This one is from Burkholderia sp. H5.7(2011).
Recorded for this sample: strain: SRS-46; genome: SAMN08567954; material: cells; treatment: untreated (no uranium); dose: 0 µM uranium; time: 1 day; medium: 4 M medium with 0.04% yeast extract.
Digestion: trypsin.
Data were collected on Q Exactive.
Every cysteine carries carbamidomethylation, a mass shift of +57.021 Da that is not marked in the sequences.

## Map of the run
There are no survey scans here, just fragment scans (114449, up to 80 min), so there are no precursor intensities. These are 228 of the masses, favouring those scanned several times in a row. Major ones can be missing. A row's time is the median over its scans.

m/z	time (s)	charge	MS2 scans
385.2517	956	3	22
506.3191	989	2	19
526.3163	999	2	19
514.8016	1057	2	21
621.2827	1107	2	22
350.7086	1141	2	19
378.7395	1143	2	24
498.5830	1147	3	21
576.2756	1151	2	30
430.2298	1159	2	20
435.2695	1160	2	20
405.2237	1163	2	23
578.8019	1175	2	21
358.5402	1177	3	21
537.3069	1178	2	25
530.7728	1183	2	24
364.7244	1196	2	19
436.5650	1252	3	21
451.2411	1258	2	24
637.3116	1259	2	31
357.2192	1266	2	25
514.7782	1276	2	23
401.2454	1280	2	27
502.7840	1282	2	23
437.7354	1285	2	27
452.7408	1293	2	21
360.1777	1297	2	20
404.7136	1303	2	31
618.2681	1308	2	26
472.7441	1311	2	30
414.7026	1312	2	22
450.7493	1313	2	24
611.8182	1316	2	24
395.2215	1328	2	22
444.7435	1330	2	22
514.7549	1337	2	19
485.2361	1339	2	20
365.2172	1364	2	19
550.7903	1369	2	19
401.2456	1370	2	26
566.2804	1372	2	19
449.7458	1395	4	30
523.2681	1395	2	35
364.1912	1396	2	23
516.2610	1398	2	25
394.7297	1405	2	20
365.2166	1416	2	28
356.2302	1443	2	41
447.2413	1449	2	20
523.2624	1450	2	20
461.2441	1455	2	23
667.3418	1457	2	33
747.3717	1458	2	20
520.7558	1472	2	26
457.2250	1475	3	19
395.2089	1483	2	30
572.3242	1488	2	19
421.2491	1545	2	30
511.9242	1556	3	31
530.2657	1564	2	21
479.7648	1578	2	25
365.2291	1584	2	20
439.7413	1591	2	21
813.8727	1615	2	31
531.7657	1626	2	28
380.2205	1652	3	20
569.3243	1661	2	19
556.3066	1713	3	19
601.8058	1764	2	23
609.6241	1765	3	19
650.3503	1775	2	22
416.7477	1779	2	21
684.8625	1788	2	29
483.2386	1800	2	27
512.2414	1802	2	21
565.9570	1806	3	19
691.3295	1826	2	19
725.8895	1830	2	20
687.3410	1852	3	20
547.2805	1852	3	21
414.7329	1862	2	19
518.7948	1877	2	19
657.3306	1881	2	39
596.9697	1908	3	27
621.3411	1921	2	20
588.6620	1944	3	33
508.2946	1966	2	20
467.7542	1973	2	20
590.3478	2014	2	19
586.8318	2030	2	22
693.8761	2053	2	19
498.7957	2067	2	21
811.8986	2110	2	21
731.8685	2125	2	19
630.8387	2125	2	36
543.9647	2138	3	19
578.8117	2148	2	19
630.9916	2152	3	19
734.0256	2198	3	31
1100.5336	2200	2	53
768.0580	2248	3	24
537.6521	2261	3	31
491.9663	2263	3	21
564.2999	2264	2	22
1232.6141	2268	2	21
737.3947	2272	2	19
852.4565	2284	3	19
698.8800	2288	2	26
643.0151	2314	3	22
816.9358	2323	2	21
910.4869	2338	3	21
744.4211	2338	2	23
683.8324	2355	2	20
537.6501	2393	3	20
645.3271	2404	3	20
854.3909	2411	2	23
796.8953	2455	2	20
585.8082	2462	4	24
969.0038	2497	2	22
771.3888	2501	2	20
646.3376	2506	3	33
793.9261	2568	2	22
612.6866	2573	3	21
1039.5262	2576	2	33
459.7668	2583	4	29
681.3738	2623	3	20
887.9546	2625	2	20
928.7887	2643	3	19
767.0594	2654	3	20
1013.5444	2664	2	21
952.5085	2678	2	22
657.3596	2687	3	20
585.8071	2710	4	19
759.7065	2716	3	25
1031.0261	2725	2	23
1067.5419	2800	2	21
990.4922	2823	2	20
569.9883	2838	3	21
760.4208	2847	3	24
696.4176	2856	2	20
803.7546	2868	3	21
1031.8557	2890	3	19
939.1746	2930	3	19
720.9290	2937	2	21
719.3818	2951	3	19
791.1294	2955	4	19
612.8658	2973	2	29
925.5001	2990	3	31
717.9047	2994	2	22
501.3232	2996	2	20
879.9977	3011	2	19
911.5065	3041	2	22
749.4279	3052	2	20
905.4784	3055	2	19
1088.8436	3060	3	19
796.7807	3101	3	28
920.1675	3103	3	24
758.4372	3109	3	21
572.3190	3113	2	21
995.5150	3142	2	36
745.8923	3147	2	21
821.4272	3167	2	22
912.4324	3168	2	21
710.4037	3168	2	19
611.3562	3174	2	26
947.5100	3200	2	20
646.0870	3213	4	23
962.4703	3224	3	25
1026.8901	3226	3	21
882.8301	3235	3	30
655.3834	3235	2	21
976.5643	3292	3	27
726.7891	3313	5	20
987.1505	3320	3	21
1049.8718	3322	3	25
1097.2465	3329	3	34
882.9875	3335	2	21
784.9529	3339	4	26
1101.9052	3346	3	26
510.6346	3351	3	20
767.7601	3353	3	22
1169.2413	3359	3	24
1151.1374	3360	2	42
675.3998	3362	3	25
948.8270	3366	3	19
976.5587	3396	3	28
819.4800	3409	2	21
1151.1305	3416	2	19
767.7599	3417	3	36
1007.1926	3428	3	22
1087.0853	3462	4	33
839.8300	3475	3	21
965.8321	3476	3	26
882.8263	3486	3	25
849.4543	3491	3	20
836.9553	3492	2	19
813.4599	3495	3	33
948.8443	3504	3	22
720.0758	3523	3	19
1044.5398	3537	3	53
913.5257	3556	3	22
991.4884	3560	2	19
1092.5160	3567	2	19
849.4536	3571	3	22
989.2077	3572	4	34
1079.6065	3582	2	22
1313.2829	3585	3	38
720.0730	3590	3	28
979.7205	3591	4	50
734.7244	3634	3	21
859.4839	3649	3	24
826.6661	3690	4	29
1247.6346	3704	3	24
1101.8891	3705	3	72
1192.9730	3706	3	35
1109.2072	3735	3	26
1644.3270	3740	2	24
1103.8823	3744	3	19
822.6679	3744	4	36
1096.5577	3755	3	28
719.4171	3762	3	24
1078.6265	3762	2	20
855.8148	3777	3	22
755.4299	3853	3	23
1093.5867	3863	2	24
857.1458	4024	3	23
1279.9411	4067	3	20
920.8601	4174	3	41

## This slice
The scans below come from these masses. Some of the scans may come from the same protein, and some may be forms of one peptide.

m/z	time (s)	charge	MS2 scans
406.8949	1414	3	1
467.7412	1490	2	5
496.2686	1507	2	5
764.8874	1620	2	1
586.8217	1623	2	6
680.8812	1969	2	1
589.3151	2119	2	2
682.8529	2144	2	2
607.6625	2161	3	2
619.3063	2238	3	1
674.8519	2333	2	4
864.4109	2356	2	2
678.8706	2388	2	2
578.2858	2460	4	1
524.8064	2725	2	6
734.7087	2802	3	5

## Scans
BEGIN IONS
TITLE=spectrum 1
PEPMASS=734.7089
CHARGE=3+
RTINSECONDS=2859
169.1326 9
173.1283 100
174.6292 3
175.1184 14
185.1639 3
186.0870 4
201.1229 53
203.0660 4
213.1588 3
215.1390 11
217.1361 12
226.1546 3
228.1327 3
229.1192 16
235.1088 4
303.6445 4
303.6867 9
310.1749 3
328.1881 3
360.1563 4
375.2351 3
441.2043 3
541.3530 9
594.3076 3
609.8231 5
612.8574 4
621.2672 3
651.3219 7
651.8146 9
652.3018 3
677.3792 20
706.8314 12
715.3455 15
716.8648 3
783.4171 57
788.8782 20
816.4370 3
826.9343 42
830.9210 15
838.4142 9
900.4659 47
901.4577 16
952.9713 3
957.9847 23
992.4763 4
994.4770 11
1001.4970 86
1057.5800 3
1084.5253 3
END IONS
Top hit: SLSDFSPDEVVEQVEPLRR (very high)
Assigned peaks:
ion	m/z
a(2)	173.1283
y(17)²⁺	1001.4970
y(13)²⁺	783.4171
b(2)	201.1229
y(15)²⁺	900.4659
y(14)²⁺	826.9343
y(16)²⁺	957.9847
y(11)²⁺	677.3792
EV internal	229.1192
y(1)	175.1184
y(4)	541.3530
SD internal	203.0660
y(10)²⁺	612.8574
FS internal	235.1088
EVV-H2O internal	310.1749
EVV internal	328.1881
QV internal	228.1327

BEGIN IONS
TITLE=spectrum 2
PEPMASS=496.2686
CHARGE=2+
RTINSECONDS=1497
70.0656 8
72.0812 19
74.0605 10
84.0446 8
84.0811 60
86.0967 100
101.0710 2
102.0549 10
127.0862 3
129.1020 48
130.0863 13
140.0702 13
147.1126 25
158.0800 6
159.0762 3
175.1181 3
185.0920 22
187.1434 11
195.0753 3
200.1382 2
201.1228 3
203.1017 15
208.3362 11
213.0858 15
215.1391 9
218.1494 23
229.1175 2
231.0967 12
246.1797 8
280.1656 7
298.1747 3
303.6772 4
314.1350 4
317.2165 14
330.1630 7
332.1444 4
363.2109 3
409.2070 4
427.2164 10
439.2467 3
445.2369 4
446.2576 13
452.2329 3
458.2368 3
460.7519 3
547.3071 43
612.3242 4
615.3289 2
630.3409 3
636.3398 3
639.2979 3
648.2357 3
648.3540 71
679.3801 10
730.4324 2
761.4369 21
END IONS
Top hit: ETLTTEVAK (very high)
Assigned peaks:
ion	m/z
L/I immonium	86.0967
y(6)	648.3540
K-NH3 immonium	84.0811
y(1)-H2O	129.1020
y(5)	547.3071
y(1)	147.1126
y(2)	218.1494
y(7)	761.4369
V immonium	72.0812
a(2)	203.1017
b(2)-H2O	213.0858
y(3)	317.2165
y(1)-NH3	130.0863
y(4)	446.2576
b(2)	231.0967
TL-CO internal	187.1434
T immonium	74.0605
b(4)-H2O	427.2164
a(1)	102.0549
TL internal	215.1391
E-H2O immonium	84.0446
TEV internal	330.1630
TTE internal	332.1444
TTE-H2O internal	314.1350
y(6)-H2O	630.3409
y(2)-NH3	201.1228
EV internal	229.1175
y(2)-H2O	200.1382

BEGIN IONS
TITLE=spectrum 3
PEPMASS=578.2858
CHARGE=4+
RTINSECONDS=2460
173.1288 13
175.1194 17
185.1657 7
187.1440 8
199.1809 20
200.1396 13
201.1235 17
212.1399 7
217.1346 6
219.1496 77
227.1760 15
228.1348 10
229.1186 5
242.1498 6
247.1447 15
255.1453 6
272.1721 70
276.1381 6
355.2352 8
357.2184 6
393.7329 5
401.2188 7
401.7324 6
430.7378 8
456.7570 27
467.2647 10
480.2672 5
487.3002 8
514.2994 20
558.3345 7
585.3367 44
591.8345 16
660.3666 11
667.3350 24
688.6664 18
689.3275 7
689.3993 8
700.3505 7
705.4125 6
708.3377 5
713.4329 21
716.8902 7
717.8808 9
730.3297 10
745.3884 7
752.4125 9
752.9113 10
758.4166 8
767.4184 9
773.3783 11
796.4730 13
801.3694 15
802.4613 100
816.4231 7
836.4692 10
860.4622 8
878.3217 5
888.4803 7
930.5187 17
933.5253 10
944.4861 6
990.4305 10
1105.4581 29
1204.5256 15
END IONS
Top hit: FVNIDRDNFDDVM[Oxidation]KAIEPR (very high)
Assigned peaks:
ion	m/z
a(2)	219.1496
y(2)	272.1721
y(5)	585.3367
y(6)	713.4329
y(4)	514.2994
y(17)³⁺	688.6664
y(1)	175.1194
b(2)	247.1447
y(7)-CH4SO	796.4730
y(7)	860.4622
y(7)²⁺	430.7378
y(3)	401.2188
y(2)-NH3	255.1453
y(6)²⁺	357.2184
y(8)²⁺	480.2672

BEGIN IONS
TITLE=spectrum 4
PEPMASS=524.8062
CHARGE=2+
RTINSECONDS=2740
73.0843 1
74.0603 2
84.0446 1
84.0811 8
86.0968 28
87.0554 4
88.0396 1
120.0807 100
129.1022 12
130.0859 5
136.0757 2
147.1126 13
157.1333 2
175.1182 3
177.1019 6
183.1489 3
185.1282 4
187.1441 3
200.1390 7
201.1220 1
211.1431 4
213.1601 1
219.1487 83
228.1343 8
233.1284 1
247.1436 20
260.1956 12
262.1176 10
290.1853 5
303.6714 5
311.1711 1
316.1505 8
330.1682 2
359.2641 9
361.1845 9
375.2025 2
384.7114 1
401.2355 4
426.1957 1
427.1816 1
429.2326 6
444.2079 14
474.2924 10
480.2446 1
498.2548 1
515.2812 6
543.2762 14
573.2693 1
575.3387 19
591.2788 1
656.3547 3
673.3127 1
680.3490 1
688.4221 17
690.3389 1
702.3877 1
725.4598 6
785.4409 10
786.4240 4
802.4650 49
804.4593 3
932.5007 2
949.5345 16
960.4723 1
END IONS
Top hit: VFNLTDVIK (very high)
Assigned peaks:
ion	m/z
F immonium	120.0807
a(2)	219.1487
y(7)	802.4650
L/I immonium	86.0968
b(2)	247.1436
y(5)	575.3387
y(6)	688.4221
y(8)	949.5345
NLTD internal	444.2079
y(1)	147.1126
y(2)	260.1956
y(1)-H2O	129.1022
y(4)	474.2924
FN internal	262.1176
y(7)-NH3	785.4409
b(3)	361.1845
y(3)	359.2641
NL internal	228.1343
TDV internal	316.1505
K-NH3 immonium	84.0811
NL-CO internal	200.1390
LTDV internal	429.2326
y(1)-NH3	130.0859
N immonium	87.0554
y(8)-NH3	932.5007
T immonium	74.0603
FNL internal	375.2025
b(6)-NH3	673.3127
D immonium	88.0396
b(6)	690.3389
VI internal	213.1601

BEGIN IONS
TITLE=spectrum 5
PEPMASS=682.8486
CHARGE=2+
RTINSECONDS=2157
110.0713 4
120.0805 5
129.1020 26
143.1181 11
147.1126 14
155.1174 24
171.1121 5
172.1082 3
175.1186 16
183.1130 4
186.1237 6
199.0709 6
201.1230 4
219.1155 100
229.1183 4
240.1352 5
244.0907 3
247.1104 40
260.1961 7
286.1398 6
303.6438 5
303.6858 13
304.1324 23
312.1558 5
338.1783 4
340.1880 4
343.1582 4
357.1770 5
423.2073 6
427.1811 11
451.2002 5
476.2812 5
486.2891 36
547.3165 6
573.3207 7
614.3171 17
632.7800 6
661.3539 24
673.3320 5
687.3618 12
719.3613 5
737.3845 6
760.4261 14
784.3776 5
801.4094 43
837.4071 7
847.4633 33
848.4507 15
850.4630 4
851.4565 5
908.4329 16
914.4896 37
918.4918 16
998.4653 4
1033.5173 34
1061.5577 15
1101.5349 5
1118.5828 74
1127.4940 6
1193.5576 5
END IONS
Top hit: M[Oxidation]VGFINNSPELK (very high)
Assigned peaks:
ion	m/z
a(2)	219.1155
y(10)	1118.5828
y(7)	801.4094
b(2)	247.1104
y(8)	914.4896
y(4)	486.2891
y(1)-H2O	129.1020
b(3)	304.1324
y(9)	1061.5577
y(1)	147.1126
y(6)	687.3618
y(5)	573.3207
y(2)	260.1961
a(4)	423.2073
F immonium	120.0805
y(7)-NH3	784.3776
b(3)-CH4SO	240.1352
b(4)	451.2002
b(2)-CH4SO	183.1130
PEL internal	340.1880
Another precursor seems to contribute: ESIDASVNATLSR/2 at m/z 681.85, with y(1) 175.1186, y(4) 476.2812, y(5) 547.3165, y(7) 760.4261, y(8) 847.4633, y(9) 918.4918, y(10) 1033.5173, b(11) 1101.5349

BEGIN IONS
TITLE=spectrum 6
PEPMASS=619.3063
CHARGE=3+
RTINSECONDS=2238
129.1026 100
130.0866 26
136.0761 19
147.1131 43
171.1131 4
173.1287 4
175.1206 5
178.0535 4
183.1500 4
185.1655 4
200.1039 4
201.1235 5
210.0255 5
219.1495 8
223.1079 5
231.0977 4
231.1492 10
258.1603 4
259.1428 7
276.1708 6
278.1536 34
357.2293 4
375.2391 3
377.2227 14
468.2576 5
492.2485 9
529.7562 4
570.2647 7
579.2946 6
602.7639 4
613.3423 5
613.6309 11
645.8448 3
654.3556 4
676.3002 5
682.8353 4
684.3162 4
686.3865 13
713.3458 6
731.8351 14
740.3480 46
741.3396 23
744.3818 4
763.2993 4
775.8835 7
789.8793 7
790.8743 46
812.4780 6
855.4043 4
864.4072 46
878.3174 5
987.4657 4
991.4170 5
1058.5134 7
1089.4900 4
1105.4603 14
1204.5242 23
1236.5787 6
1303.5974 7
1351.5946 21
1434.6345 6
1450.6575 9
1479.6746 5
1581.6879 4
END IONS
Top hit: KFVNIDRDNFDDVMK (very high)
Assigned peaks:
ion	m/z
y(1)-H2O	129.1026
b(12)²⁺	740.3480
y(13)²⁺	790.8743
y(14)²⁺	864.4072
y(1)	147.1131
y(2)	278.1536
y(1)-NH3	130.0866
y(12)²⁺	741.3396
b(12)-NH3²⁺	731.8351
y(3)	377.2227
prec-NH3³⁺	613.6309
y(4)	492.2485
b(13)²⁺	789.8793
b(2)-NH3	259.1428
y(9)²⁺	570.2647
b(2)	276.1708
b(11)²⁺	682.8353
y(11)²⁺	684.3162
b(14)²⁺	855.4043
b(3)-H2O	357.2293
b(2)-H2O	258.1603
b(3)	375.2391

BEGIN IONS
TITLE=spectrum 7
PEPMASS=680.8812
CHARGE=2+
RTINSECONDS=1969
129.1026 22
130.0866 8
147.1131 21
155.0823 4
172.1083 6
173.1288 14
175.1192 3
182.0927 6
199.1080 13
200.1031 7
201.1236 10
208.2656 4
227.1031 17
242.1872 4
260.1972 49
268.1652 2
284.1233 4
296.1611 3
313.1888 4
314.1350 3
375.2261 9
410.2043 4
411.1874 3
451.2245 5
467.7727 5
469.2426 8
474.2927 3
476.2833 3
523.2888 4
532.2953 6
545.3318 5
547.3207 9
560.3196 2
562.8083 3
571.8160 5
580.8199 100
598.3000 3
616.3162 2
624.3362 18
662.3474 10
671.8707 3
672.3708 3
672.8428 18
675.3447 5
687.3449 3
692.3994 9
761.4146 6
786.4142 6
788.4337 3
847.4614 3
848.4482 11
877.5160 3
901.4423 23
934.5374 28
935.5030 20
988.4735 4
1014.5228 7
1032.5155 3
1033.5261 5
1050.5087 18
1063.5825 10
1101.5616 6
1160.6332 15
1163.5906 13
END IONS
Top hit: LSPEGGKFAVDLK (very high)
Assigned peaks:
ion	m/z
y(11)²⁺	580.8199
y(2)	260.1972
y(9)	934.5374
y(1)-H2O	129.1026
y(1)	147.1131
y(12)²⁺	624.3362
PE internal	227.1031
y(11)	1160.6332
a(2)	173.1288
PE-CO internal	199.1080
y(10)	1063.5825
b(2)	201.1236
y(6)	692.3994
y(3)	375.2261
PEGGK internal	469.2426
y(1)-NH3	130.0866
b(11)	1101.5616
y(10)²⁺	532.2953
y(5)	545.3318
y(11)-H2O²⁺	571.8160
y(9)²⁺	467.7727
y(2)-H2O	242.1872
PEG internal	284.1233
y(10)-H2O²⁺	523.2888
y(8)	877.5160
y(4)	474.2927
prec-NH3²⁺	672.3708
SPE internal	314.1350
prec-H2O²⁺	671.8707
Another precursor seems to contribute: QAIDSSVDATLSR/2 at m/z 681.85, with y(1) 175.1192, b(2) 200.1031, b(3) 313.1888, y(4) 476.2833, y(5) 547.3207, y(6) 662.3474, y(7) 761.4146, y(8) 848.4482, y(10) 1050.5087, y(11) 1163.5906

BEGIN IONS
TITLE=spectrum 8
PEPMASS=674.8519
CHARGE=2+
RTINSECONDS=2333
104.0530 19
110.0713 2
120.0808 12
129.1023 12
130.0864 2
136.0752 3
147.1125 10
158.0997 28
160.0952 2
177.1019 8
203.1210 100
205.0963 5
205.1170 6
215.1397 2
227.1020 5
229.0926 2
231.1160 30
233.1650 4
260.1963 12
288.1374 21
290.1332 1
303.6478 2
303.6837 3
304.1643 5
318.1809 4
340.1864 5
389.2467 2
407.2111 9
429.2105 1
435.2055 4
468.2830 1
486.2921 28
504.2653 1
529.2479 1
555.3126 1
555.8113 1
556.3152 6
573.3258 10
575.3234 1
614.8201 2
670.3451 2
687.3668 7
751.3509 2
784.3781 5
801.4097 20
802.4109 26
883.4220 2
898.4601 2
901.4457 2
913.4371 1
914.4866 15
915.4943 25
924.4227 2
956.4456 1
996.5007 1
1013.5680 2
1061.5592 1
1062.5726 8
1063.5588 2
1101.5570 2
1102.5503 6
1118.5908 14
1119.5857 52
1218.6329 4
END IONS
Against scan 5, the neutral mass is about 15.99 Da lighter. The peaks in common include that scan's y(2), y(4), y(5), y(6), y(7), y(8), y(9) and y(10). Moved by the same mass: that scan's b(2) to 231.1160, b(3) to 288.1374, b(4) to 435.2055.
Top hit: MVGFINNSPELK (very high)
Assigned peaks:
ion	m/z
a(2)	203.1210
b(2)	231.1160
y(4)	486.2921
b(3)	288.1374
y(7)	801.4097
M immonium	104.0530
y(8)	914.4866
y(10)	1118.5908
F immonium	120.0808
y(1)-H2O	129.1023
y(2)	260.1963
y(1)	147.1125
y(5)	573.3258
a(4)	407.2111
GF-CO internal	177.1019
y(6)	687.3668
y(7)-NH3	784.3781
PE internal	227.1020
VGF internal	304.1643
GF internal	205.0963
PEL internal	340.1864
b(4)	435.2055
GFI internal	318.1809
y(6)-NH3	670.3451
y(1)-NH3	130.0864
y(10)-NH3	1101.5570
NN internal	229.0926
y(9)	1061.5592
y(5)-H2O	555.3126
y(4)-H2O	468.2830
INNS internal	429.2105

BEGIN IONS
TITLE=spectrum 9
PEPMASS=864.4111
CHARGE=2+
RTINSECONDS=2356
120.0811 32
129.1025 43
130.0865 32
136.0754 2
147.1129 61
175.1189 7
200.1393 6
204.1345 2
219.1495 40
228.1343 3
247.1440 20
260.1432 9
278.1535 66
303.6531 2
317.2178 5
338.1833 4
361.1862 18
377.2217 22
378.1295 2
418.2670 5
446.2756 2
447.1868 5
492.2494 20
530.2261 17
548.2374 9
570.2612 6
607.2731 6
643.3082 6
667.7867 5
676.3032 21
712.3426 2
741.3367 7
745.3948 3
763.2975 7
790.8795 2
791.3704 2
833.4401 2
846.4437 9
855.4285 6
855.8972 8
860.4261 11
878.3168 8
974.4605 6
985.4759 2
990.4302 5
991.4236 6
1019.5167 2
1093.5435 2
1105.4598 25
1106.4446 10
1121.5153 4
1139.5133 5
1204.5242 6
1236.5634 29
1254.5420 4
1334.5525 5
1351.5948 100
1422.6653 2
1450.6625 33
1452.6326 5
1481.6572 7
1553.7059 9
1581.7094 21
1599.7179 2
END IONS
Against scan 6, this peptide measures about 128.09 Da lighter. The peaks in common include scan 6's y(1), y(2), y(3), y(4), y(9)²⁺, y(12)²⁺ and y(13)²⁺. Shifted by that mass, divided by the ion's charge: scan 6's b(3) to 247.1440 (b(2) here), b(12)²⁺ to 676.3032 (b(11)²⁺ here).
Top hit: FVNIDRDNFDDVMK (very high)
Assigned peaks:
ion	m/z
b(11)	1351.5948
y(2)	278.1535
y(1)	147.1129
y(1)-H2O	129.1025
a(2)	219.1495
b(12)	1450.6625
y(1)-NH3	130.0865
F immonium	120.0811
b(10)	1236.5634
y(3)	377.2217
b(11)²⁺	676.3032
b(13)	1581.7094
b(2)	247.1440
y(4)	492.2494
b(3)	361.1862
b(7)	860.4261
a(13)	1553.7059
y(2)-H2O	260.1432
prec-NH3²⁺	855.8972
y(12)²⁺	741.3367
y(12)	1481.6572
NI-CO internal	200.1393
y(9)²⁺	570.2612
b(8)	974.4605
y(5)	607.2731
b(11)-NH3²⁺	667.7867
b(11)-NH3	1334.5525
y(9)	1139.5133
y(10)	1254.5420
b(6)	745.3948
NI internal	228.1343
a(12)	1422.6653
FDD internal	378.1295
y(13)²⁺	790.8795

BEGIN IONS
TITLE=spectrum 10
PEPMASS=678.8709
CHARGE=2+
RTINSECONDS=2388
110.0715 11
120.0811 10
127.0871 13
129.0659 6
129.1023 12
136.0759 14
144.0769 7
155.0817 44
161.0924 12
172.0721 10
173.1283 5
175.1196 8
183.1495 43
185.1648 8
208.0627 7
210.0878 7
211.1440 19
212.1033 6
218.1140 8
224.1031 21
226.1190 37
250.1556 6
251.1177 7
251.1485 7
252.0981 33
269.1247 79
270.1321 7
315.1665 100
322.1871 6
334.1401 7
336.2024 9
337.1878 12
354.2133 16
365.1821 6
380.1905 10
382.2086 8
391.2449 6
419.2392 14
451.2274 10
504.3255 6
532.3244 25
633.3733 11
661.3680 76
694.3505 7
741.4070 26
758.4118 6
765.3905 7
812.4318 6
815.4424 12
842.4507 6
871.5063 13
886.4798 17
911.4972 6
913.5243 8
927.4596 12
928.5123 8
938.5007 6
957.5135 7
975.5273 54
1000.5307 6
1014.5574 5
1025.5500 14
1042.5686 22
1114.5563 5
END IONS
Top hit: NGPLPLAHLEPGAA (very high)
Assigned peaks:
ion	m/z
y(4)	315.1665
b(3)	269.1247
PLAHLE internal	661.3680
y(10)	975.5273
PGA internal	226.1190
b(3)-NH3	252.0981
PLAHL internal	532.3244
b(10)	1042.5686
a(4)	354.2133
PLAH internal	419.2392
b(10)-NH3	1025.5500
y(2)	161.0924
H immonium	110.0715
b(2)	172.0721
AHLE internal	451.2274
HLE internal	380.1905
b(4)	382.2086
y(3)	218.1140
b(9)	913.5243
y(8)	765.3905
y(7)	694.3505
y(10)-H2O	957.5135
a(2)	144.0769
b(4)-NH3	365.1821
LAH internal	322.1871

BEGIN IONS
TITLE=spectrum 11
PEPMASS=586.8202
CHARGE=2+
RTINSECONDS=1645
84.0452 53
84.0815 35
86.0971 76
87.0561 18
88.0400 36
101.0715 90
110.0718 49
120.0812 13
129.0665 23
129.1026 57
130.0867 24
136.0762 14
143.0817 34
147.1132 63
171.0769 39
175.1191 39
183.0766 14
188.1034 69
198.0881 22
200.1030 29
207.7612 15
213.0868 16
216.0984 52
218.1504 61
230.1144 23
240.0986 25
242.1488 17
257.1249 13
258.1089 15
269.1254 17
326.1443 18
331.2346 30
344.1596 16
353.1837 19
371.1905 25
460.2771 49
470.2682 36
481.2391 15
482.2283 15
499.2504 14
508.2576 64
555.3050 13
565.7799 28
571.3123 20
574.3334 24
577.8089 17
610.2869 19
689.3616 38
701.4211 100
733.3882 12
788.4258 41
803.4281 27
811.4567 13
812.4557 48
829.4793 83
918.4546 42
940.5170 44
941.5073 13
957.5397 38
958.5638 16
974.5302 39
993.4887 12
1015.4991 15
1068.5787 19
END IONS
Top hit: NTQQLQELAK (very high)
Assigned peaks:
ion	m/z
y(6)	701.4211
Q immonium	101.0715
y(7)	829.4793
L/I immonium	86.0971
a(2)	188.1034
y(1)	147.1132
y(2)	218.1504
y(1)-H2O	129.1026
E-H2O immonium	84.0452
b(2)	216.0984
y(4)	460.2771
y(7)-NH3	812.4557
y(8)-NH3	940.5170
y(8)	957.5397
y(8)-H2O²⁺	470.2682
K-NH3 immonium	84.0815
y(3)	331.2346
QE-H2O internal	240.0986
LQE internal	371.1905
y(1)-NH3	130.0867
TQ internal	230.1144
b(2)-H2O	198.0881
y(5)-NH3	571.3123
LQE-H2O internal	353.1837
a(1)	87.0561
b(3)-H2O	326.1443
prec-H2O²⁺	577.8089
QL internal	242.1488
b(3)	344.1596
QE internal	258.1089
QLQE internal	499.2504
QQ internal	257.1249

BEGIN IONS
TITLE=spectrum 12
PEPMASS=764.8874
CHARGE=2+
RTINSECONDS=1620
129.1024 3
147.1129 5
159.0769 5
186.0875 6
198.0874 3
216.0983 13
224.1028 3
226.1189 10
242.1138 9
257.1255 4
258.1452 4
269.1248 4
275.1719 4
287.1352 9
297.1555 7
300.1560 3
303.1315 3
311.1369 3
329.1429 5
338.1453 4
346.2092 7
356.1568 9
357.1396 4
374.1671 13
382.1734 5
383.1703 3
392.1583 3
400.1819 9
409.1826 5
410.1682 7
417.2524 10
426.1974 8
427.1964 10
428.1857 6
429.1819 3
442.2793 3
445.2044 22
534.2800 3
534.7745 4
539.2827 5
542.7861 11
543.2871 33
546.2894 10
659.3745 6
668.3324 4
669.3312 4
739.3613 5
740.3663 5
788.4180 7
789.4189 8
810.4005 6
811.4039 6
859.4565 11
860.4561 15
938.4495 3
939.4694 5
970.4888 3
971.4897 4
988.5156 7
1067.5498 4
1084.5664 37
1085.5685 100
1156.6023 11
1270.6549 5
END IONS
Top hit: SAGASASHAANRTATR (high)
Assigned peaks:
ion	m/z
y(10)	1084.5664
b(6)	445.2044
y(8)	860.4561
b(5)	374.1671
b(3)	216.0983
y(10)²⁺	542.7861
b(6)-H2O	427.1964
b(5)-H2O	356.1568
b(4)	287.1352
b(2)	159.0769
b(4)-H2O	269.1248
AAN internal	257.1255
y(10)-NH3	1067.5498
SASH internal	383.1703
b(3)-H2O	198.0874
y(10)-NH3²⁺	534.2800

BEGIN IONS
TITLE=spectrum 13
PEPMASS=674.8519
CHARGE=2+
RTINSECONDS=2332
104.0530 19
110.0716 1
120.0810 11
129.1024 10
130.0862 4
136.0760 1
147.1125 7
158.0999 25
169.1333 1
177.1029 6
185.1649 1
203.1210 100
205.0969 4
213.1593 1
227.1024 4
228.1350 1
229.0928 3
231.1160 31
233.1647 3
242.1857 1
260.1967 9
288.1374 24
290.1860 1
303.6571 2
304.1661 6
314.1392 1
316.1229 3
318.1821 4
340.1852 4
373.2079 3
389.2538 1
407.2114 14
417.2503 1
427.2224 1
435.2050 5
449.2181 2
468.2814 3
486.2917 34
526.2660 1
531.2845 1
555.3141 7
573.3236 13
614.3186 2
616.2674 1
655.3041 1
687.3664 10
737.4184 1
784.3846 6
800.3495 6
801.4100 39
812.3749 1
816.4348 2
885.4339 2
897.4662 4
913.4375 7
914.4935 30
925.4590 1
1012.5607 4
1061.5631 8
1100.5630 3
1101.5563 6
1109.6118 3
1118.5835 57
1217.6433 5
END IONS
Same precursor as scan 8 and at about the same time. The peaks in common include that scan's y(2), y(4), y(5), y(6), y(7), y(8), y(9) and y(10).
Top hit: MVGFINNSPELK (very high)
Assigned peaks:
ion	m/z
a(2)	203.1210
y(10)	1118.5835
y(7)	801.4100
y(4)	486.2917
b(2)	231.1160
y(8)	914.4935
b(3)	288.1374
M immonium	104.0530
a(4)	407.2114
y(5)	573.3236
F immonium	120.0810
y(6)	687.3664
y(1)-H2O	129.1024
y(2)	260.1967
y(9)	1061.5631
y(5)-H2O	555.3141
y(1)	147.1125
GF-CO internal	177.1029
y(10)-NH3	1101.5563
y(7)-NH3	784.3846
VGF internal	304.1661
b(4)	435.2050
y(11)	1217.6433
PEL internal	340.1852
PE internal	227.1024
GFI internal	318.1821
GF internal	205.0969
y(8)-NH3	897.4662
y(1)-NH3	130.0862
NN internal	229.0928
NNS internal	316.1229
y(4)-H2O	468.2814
y(10)-H2O	1100.5630
VGFI internal	417.2503
IN internal	228.1350
y(2)-H2O	242.1857
y(9)²⁺	531.2845

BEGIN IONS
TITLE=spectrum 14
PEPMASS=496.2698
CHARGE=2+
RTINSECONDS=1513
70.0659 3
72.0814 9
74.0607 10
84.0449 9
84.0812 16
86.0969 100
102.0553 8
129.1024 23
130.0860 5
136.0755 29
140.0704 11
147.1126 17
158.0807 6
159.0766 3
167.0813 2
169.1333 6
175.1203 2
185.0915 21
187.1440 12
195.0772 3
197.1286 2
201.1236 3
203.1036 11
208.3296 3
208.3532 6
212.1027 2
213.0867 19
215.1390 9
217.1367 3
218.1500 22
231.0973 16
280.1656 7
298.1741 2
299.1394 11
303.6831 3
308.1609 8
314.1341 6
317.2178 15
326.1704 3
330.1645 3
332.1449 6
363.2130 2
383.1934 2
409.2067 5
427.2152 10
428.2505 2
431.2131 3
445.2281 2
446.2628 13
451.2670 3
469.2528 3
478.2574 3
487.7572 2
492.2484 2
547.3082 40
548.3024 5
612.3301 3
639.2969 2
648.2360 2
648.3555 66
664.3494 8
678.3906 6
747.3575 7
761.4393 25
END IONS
Same precursor as scan 2 and at about the same time. Recurring here: scan 2's b(2), y(1), y(2), y(3), y(4), y(5), y(6) and y(7).
Top hit: ETLTTEVAK (very high)
Assigned peaks:
ion	m/z
L/I immonium	86.0969
y(6)	648.3555
y(5)	547.3082
y(7)	761.4393
y(1)-H2O	129.1024
y(2)	218.1500
b(2)-H2O	213.0867
y(1)	147.1126
K-NH3 immonium	84.0812
b(2)	231.0973
y(3)	317.2178
y(4)	446.2628
TL-CO internal	187.1440
a(2)	203.1036
b(4)-H2O	427.2152
T immonium	74.0607
TL internal	215.1390
V immonium	72.0814
E-H2O immonium	84.0449
a(1)	102.0553
TTE internal	332.1449
TTE-H2O internal	314.1341
y(1)-NH3	130.0860
b(3)-H2O	326.1704
TTEV internal	431.2131
TEV internal	330.1645
y(2)-NH3	201.1236
b(4)	445.2281
TL-H2O internal	197.1286
prec-NH3²⁺	487.7572
y(4)-H2O	428.2505

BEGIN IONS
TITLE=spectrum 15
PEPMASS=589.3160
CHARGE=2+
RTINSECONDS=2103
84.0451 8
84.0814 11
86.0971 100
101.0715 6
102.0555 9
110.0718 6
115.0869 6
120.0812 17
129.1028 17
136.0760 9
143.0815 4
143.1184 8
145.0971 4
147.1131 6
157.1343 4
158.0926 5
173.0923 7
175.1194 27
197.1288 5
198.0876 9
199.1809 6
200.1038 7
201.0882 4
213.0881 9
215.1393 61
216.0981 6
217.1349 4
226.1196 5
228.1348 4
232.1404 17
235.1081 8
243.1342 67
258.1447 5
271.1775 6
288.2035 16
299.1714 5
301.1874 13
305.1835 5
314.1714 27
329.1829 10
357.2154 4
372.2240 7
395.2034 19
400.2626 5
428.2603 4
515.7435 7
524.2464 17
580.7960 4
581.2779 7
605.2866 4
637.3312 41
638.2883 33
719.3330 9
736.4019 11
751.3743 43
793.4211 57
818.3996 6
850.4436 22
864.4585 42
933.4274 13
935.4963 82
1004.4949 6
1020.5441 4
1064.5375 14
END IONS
Top hit: LEAAGVIEGYR (very high)
Assigned peaks:
ion	m/z
L/I immonium	86.0971
y(9)	935.4963
b(2)	243.1342
a(2)	215.1393
y(7)	793.4211
y(8)	864.4585
y(5)	637.3312
y(1)	175.1194
b(3)	314.1714
y(3)	395.2034
y(4)	524.2464
y(10)	1064.5375
y(6)	736.4019
Y immonium	136.0760
E immonium	102.0555
E-H2O immonium	84.0451
AAG internal	200.1038
EA-CO internal	173.0923
AA-CO internal	115.0869
AAGV internal	299.1714
y(1)-NH3	158.0926
prec-NH3²⁺	580.7960
AA internal	143.0815
AGV internal	228.1348
EA internal	201.0882

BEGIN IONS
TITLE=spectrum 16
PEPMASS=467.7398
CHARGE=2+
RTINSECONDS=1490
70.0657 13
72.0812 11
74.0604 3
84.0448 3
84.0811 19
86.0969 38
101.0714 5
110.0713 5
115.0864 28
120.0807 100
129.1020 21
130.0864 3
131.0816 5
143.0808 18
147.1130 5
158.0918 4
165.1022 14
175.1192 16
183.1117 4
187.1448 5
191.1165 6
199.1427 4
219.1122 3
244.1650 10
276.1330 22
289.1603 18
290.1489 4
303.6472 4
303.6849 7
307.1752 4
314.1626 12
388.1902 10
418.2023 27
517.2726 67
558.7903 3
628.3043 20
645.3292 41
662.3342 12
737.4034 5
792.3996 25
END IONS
Top hit: AAFQVENR (very high)
Assigned peaks:
ion	m/z
F immonium	120.0807
b(5)	517.2726
y(5)	645.3292
a(2)	115.0864
b(4)	418.2023
y(6)	792.3996
FQ internal	276.1330
b(6)-H2O	628.3043
b(2)	143.0808
y(2)	289.1603
y(1)	175.1192
y(5)-H2O²⁺	314.1626
V immonium	72.0812
y(6)-NH3²⁺	388.1902
AF-CO internal	191.1165
Q immonium	101.0714
y(1)-NH3	158.0918
b(3)	290.1489
E-H2O immonium	84.0448
AF internal	219.1122

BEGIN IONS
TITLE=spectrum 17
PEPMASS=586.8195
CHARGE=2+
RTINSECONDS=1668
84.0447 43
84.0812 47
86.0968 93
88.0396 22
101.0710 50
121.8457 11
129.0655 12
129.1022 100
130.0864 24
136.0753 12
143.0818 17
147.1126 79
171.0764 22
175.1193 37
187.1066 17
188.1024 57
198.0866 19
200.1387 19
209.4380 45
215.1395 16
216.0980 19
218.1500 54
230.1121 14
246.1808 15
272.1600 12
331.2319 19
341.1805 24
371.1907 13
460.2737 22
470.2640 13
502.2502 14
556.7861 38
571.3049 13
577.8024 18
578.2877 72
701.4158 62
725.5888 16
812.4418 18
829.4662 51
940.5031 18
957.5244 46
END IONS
Same precursor as scan 11 and at about the same time. The peaks in common include scan 11's b(2), y(1), y(2), y(3), y(4), y(6), y(7) and y(8).
Top hit: NTQQLQELAK (very high)
Assigned peaks:
ion	m/z
y(1)-H2O	129.1022
L/I immonium	86.0968
y(1)	147.1126
y(6)	701.4158
a(2)	188.1024
y(2)	218.1500
y(7)	829.4662
Q immonium	101.0710
K-NH3 immonium	84.0812
y(8)	957.5244
E-H2O immonium	84.0447
y(1)-NH3	130.0864
y(4)	460.2737
y(2)-H2O	200.1387
b(2)	216.0980
b(2)-H2O	198.0866
y(3)	331.2319
y(8)-NH3	940.5031
y(7)-NH3	812.4418
prec-H2O²⁺	577.8024
TQ internal	230.1121
y(5)-NH3	571.3049
y(8)-H2O²⁺	470.2640
LQE internal	371.1907

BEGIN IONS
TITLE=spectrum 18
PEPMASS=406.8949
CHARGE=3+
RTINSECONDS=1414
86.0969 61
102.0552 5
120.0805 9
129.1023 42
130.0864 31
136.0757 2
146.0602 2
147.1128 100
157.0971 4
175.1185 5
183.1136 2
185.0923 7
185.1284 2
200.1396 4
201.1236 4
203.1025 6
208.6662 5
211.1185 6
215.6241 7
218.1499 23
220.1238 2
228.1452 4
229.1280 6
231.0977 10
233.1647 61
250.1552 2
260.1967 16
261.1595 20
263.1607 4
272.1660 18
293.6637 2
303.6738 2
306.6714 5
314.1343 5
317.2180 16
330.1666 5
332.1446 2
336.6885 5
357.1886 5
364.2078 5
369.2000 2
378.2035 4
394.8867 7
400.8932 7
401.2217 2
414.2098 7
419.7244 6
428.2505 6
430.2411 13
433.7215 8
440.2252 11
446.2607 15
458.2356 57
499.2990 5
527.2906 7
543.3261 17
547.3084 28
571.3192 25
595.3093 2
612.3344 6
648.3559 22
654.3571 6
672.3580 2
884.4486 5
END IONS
Relative to scan 14, this peptide measures about 227.14 Da heavier. Shared peaks include scan 14's y(1), y(2), y(3), y(4), y(5) and y(6). Shifted by that mass: that scan's b(2) to 458.2356 (b(4) here).
Top hit: ARETLTTEVAK (very high)
Assigned peaks:
ion	m/z
y(1)	147.1128
L/I immonium	86.0969
b(4)	458.2356
y(1)-H2O	129.1023
y(1)-NH3	130.0864
y(5)	547.3084
b(5)	571.3192
y(2)	218.1499
y(6)	648.3559
a(5)	543.3261
y(3)	317.2180
y(4)	446.2607
a(4)	430.2411
b(4)-H2O	440.2252
ET internal	231.0977
TT-H2O internal	185.0923
prec-H2O³⁺	400.8932
TT internal	203.1025
y(4)-H2O	428.2505
b(6)-H2O	654.3571
b(2)-NH3	211.1185
b(3)	357.1886
b(8)-H2O	884.4486
TTE-H2O internal	314.1343
TEV internal	330.1666
E immonium	102.0552
b(6)²⁺	336.6885
b(2)	228.1452
y(2)-NH3	201.1236
y(2)-H2O	200.1396
b(7)-H2O²⁺	378.2035
prec-NH3³⁺	401.2217
TTE internal	332.1446

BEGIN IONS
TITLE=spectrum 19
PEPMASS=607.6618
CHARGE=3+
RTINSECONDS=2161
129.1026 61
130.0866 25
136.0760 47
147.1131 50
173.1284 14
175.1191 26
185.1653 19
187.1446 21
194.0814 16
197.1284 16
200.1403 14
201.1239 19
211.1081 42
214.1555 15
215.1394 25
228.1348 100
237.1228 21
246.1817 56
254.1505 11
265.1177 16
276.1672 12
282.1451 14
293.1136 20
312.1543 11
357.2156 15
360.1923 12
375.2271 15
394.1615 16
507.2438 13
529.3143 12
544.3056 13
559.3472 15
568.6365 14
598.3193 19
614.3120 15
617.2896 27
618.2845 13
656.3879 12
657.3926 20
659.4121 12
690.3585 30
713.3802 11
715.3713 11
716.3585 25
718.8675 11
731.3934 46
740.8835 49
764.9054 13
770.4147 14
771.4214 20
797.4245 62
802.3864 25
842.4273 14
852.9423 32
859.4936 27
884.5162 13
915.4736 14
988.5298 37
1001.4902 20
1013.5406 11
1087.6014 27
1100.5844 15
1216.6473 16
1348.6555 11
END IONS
Top hit: VQLTYEVEKGDAIEVK (very high)
Assigned peaks:
ion	m/z
b(2)	228.1348
y(14)²⁺	797.4245
y(1)-H2O	129.1026
y(2)	246.1817
y(1)	147.1131
y(13)²⁺	740.8835
Y immonium	136.0760
y(7)	731.3934
b(2)-NH3	211.1081
y(9)	988.5298
y(15)-NH3²⁺	852.9423
y(12)²⁺	690.3585
y(10)	1087.6014
y(8)	859.4936
y(1)-NH3	130.0866
LT internal	215.1394
b(6)-H2O	716.3585
LT-CO internal	187.1446
TY-CO internal	237.1228
YE internal	293.1136
TYE internal	394.1615
y(11)	1216.6473
LT-H2O internal	197.1284
TY internal	265.1177
y(3)-H2O	357.2156
y(3)	375.2271
y(5)	559.3472
a(2)	200.1403
y(10)²⁺	544.3056
LTYE internal	507.2438
y(7)-H2O	713.3802
b(13)-NH3²⁺	715.3713

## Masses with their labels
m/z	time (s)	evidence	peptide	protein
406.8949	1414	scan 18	ARETLTTEVAK	Tellurite resistance TerB (A0A1B4PX27)
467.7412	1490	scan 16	AAFQVENR	Type VI secretion system contractile sheath small subunit (A0AA88ZC04)
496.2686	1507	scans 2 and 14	ETLTTEVAK	Tellurite resistance TerB (A0A1B4PX27)
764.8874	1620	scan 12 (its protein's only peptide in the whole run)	SAGASASHAANRTATR	recX (rests on one peptide)
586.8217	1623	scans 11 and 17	NTQQLQELAK	Type VI secretion system contractile sheath small subunit (A0AA88ZC04)
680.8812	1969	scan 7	LSPEGGKFAVDLK	Type VI secretion system contractile sheath small subunit (A0AA88ZC04)
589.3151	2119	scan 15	LEAAGVIEGYR	AsnC family transcriptional regulator (A0A106PZU1)
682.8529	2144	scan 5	M[Oxidation]VGFINNSPELK	Tellurite resistance TerB (A0A1B4PX27)
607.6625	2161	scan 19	VQLTYEVEKGDAIEVK	Type VI secretion system contractile sheath small subunit (A0AA88ZC04)
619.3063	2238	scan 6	KFVNIDRDNFDDVMK	Type VI secretion system contractile sheath small subunit (A0AA88ZC04)
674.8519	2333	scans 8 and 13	MVGFINNSPELK	Tellurite resistance TerB (A0A1B4PX27)
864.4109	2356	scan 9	FVNIDRDNFDDVMK	Type VI secretion system contractile sheath small subunit (A0AA88ZC04)
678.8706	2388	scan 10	NGPLPLAHLEPGAA	AsnC family transcriptional regulator (A0A106PZU1)
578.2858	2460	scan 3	FVNIDRDNFDDVM[Oxidation]KAIEPR	Type VI secretion system contractile sheath small subunit (A0AA88ZC04)
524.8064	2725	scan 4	VFNLTDVIK	Tellurite resistance TerB (A0A1B4PX27)
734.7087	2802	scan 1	SLSDFSPDEVVEQVEPLRR	Type VI secretion system contractile sheath small subunit (A0AA88ZC04) (or a close relative)

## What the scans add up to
- Scans 1, 3, 6, 7, 9, 11, 16, 17 and 19: 8 peptides of Type VI secretion system contractile sheath small subunit (DM43_6206, A0AA88ZC04, Burkholderia cepacia). These scans cover residues 19-34, 61-101, 104-122 and 153-162 of its 171 residues. 1 of the peptides could also come from a close relative.
- Scans 2, 4, 5, 8, 13, 14 and 18: 4 peptides of Tellurite resistance TerB (WT26_20695, A0A1B4PX27, Burkholderia cepacia). These scans cover residues 12-22 and 54-74 of its 149 residues.
- Scans 10 and 15: 2 peptides of AsnC family transcriptional regulator (WL29_34450, A0A106PZU1, Burkholderia ubonensis). These scans cover residues 44-54 and 148-161 of its 161 residues.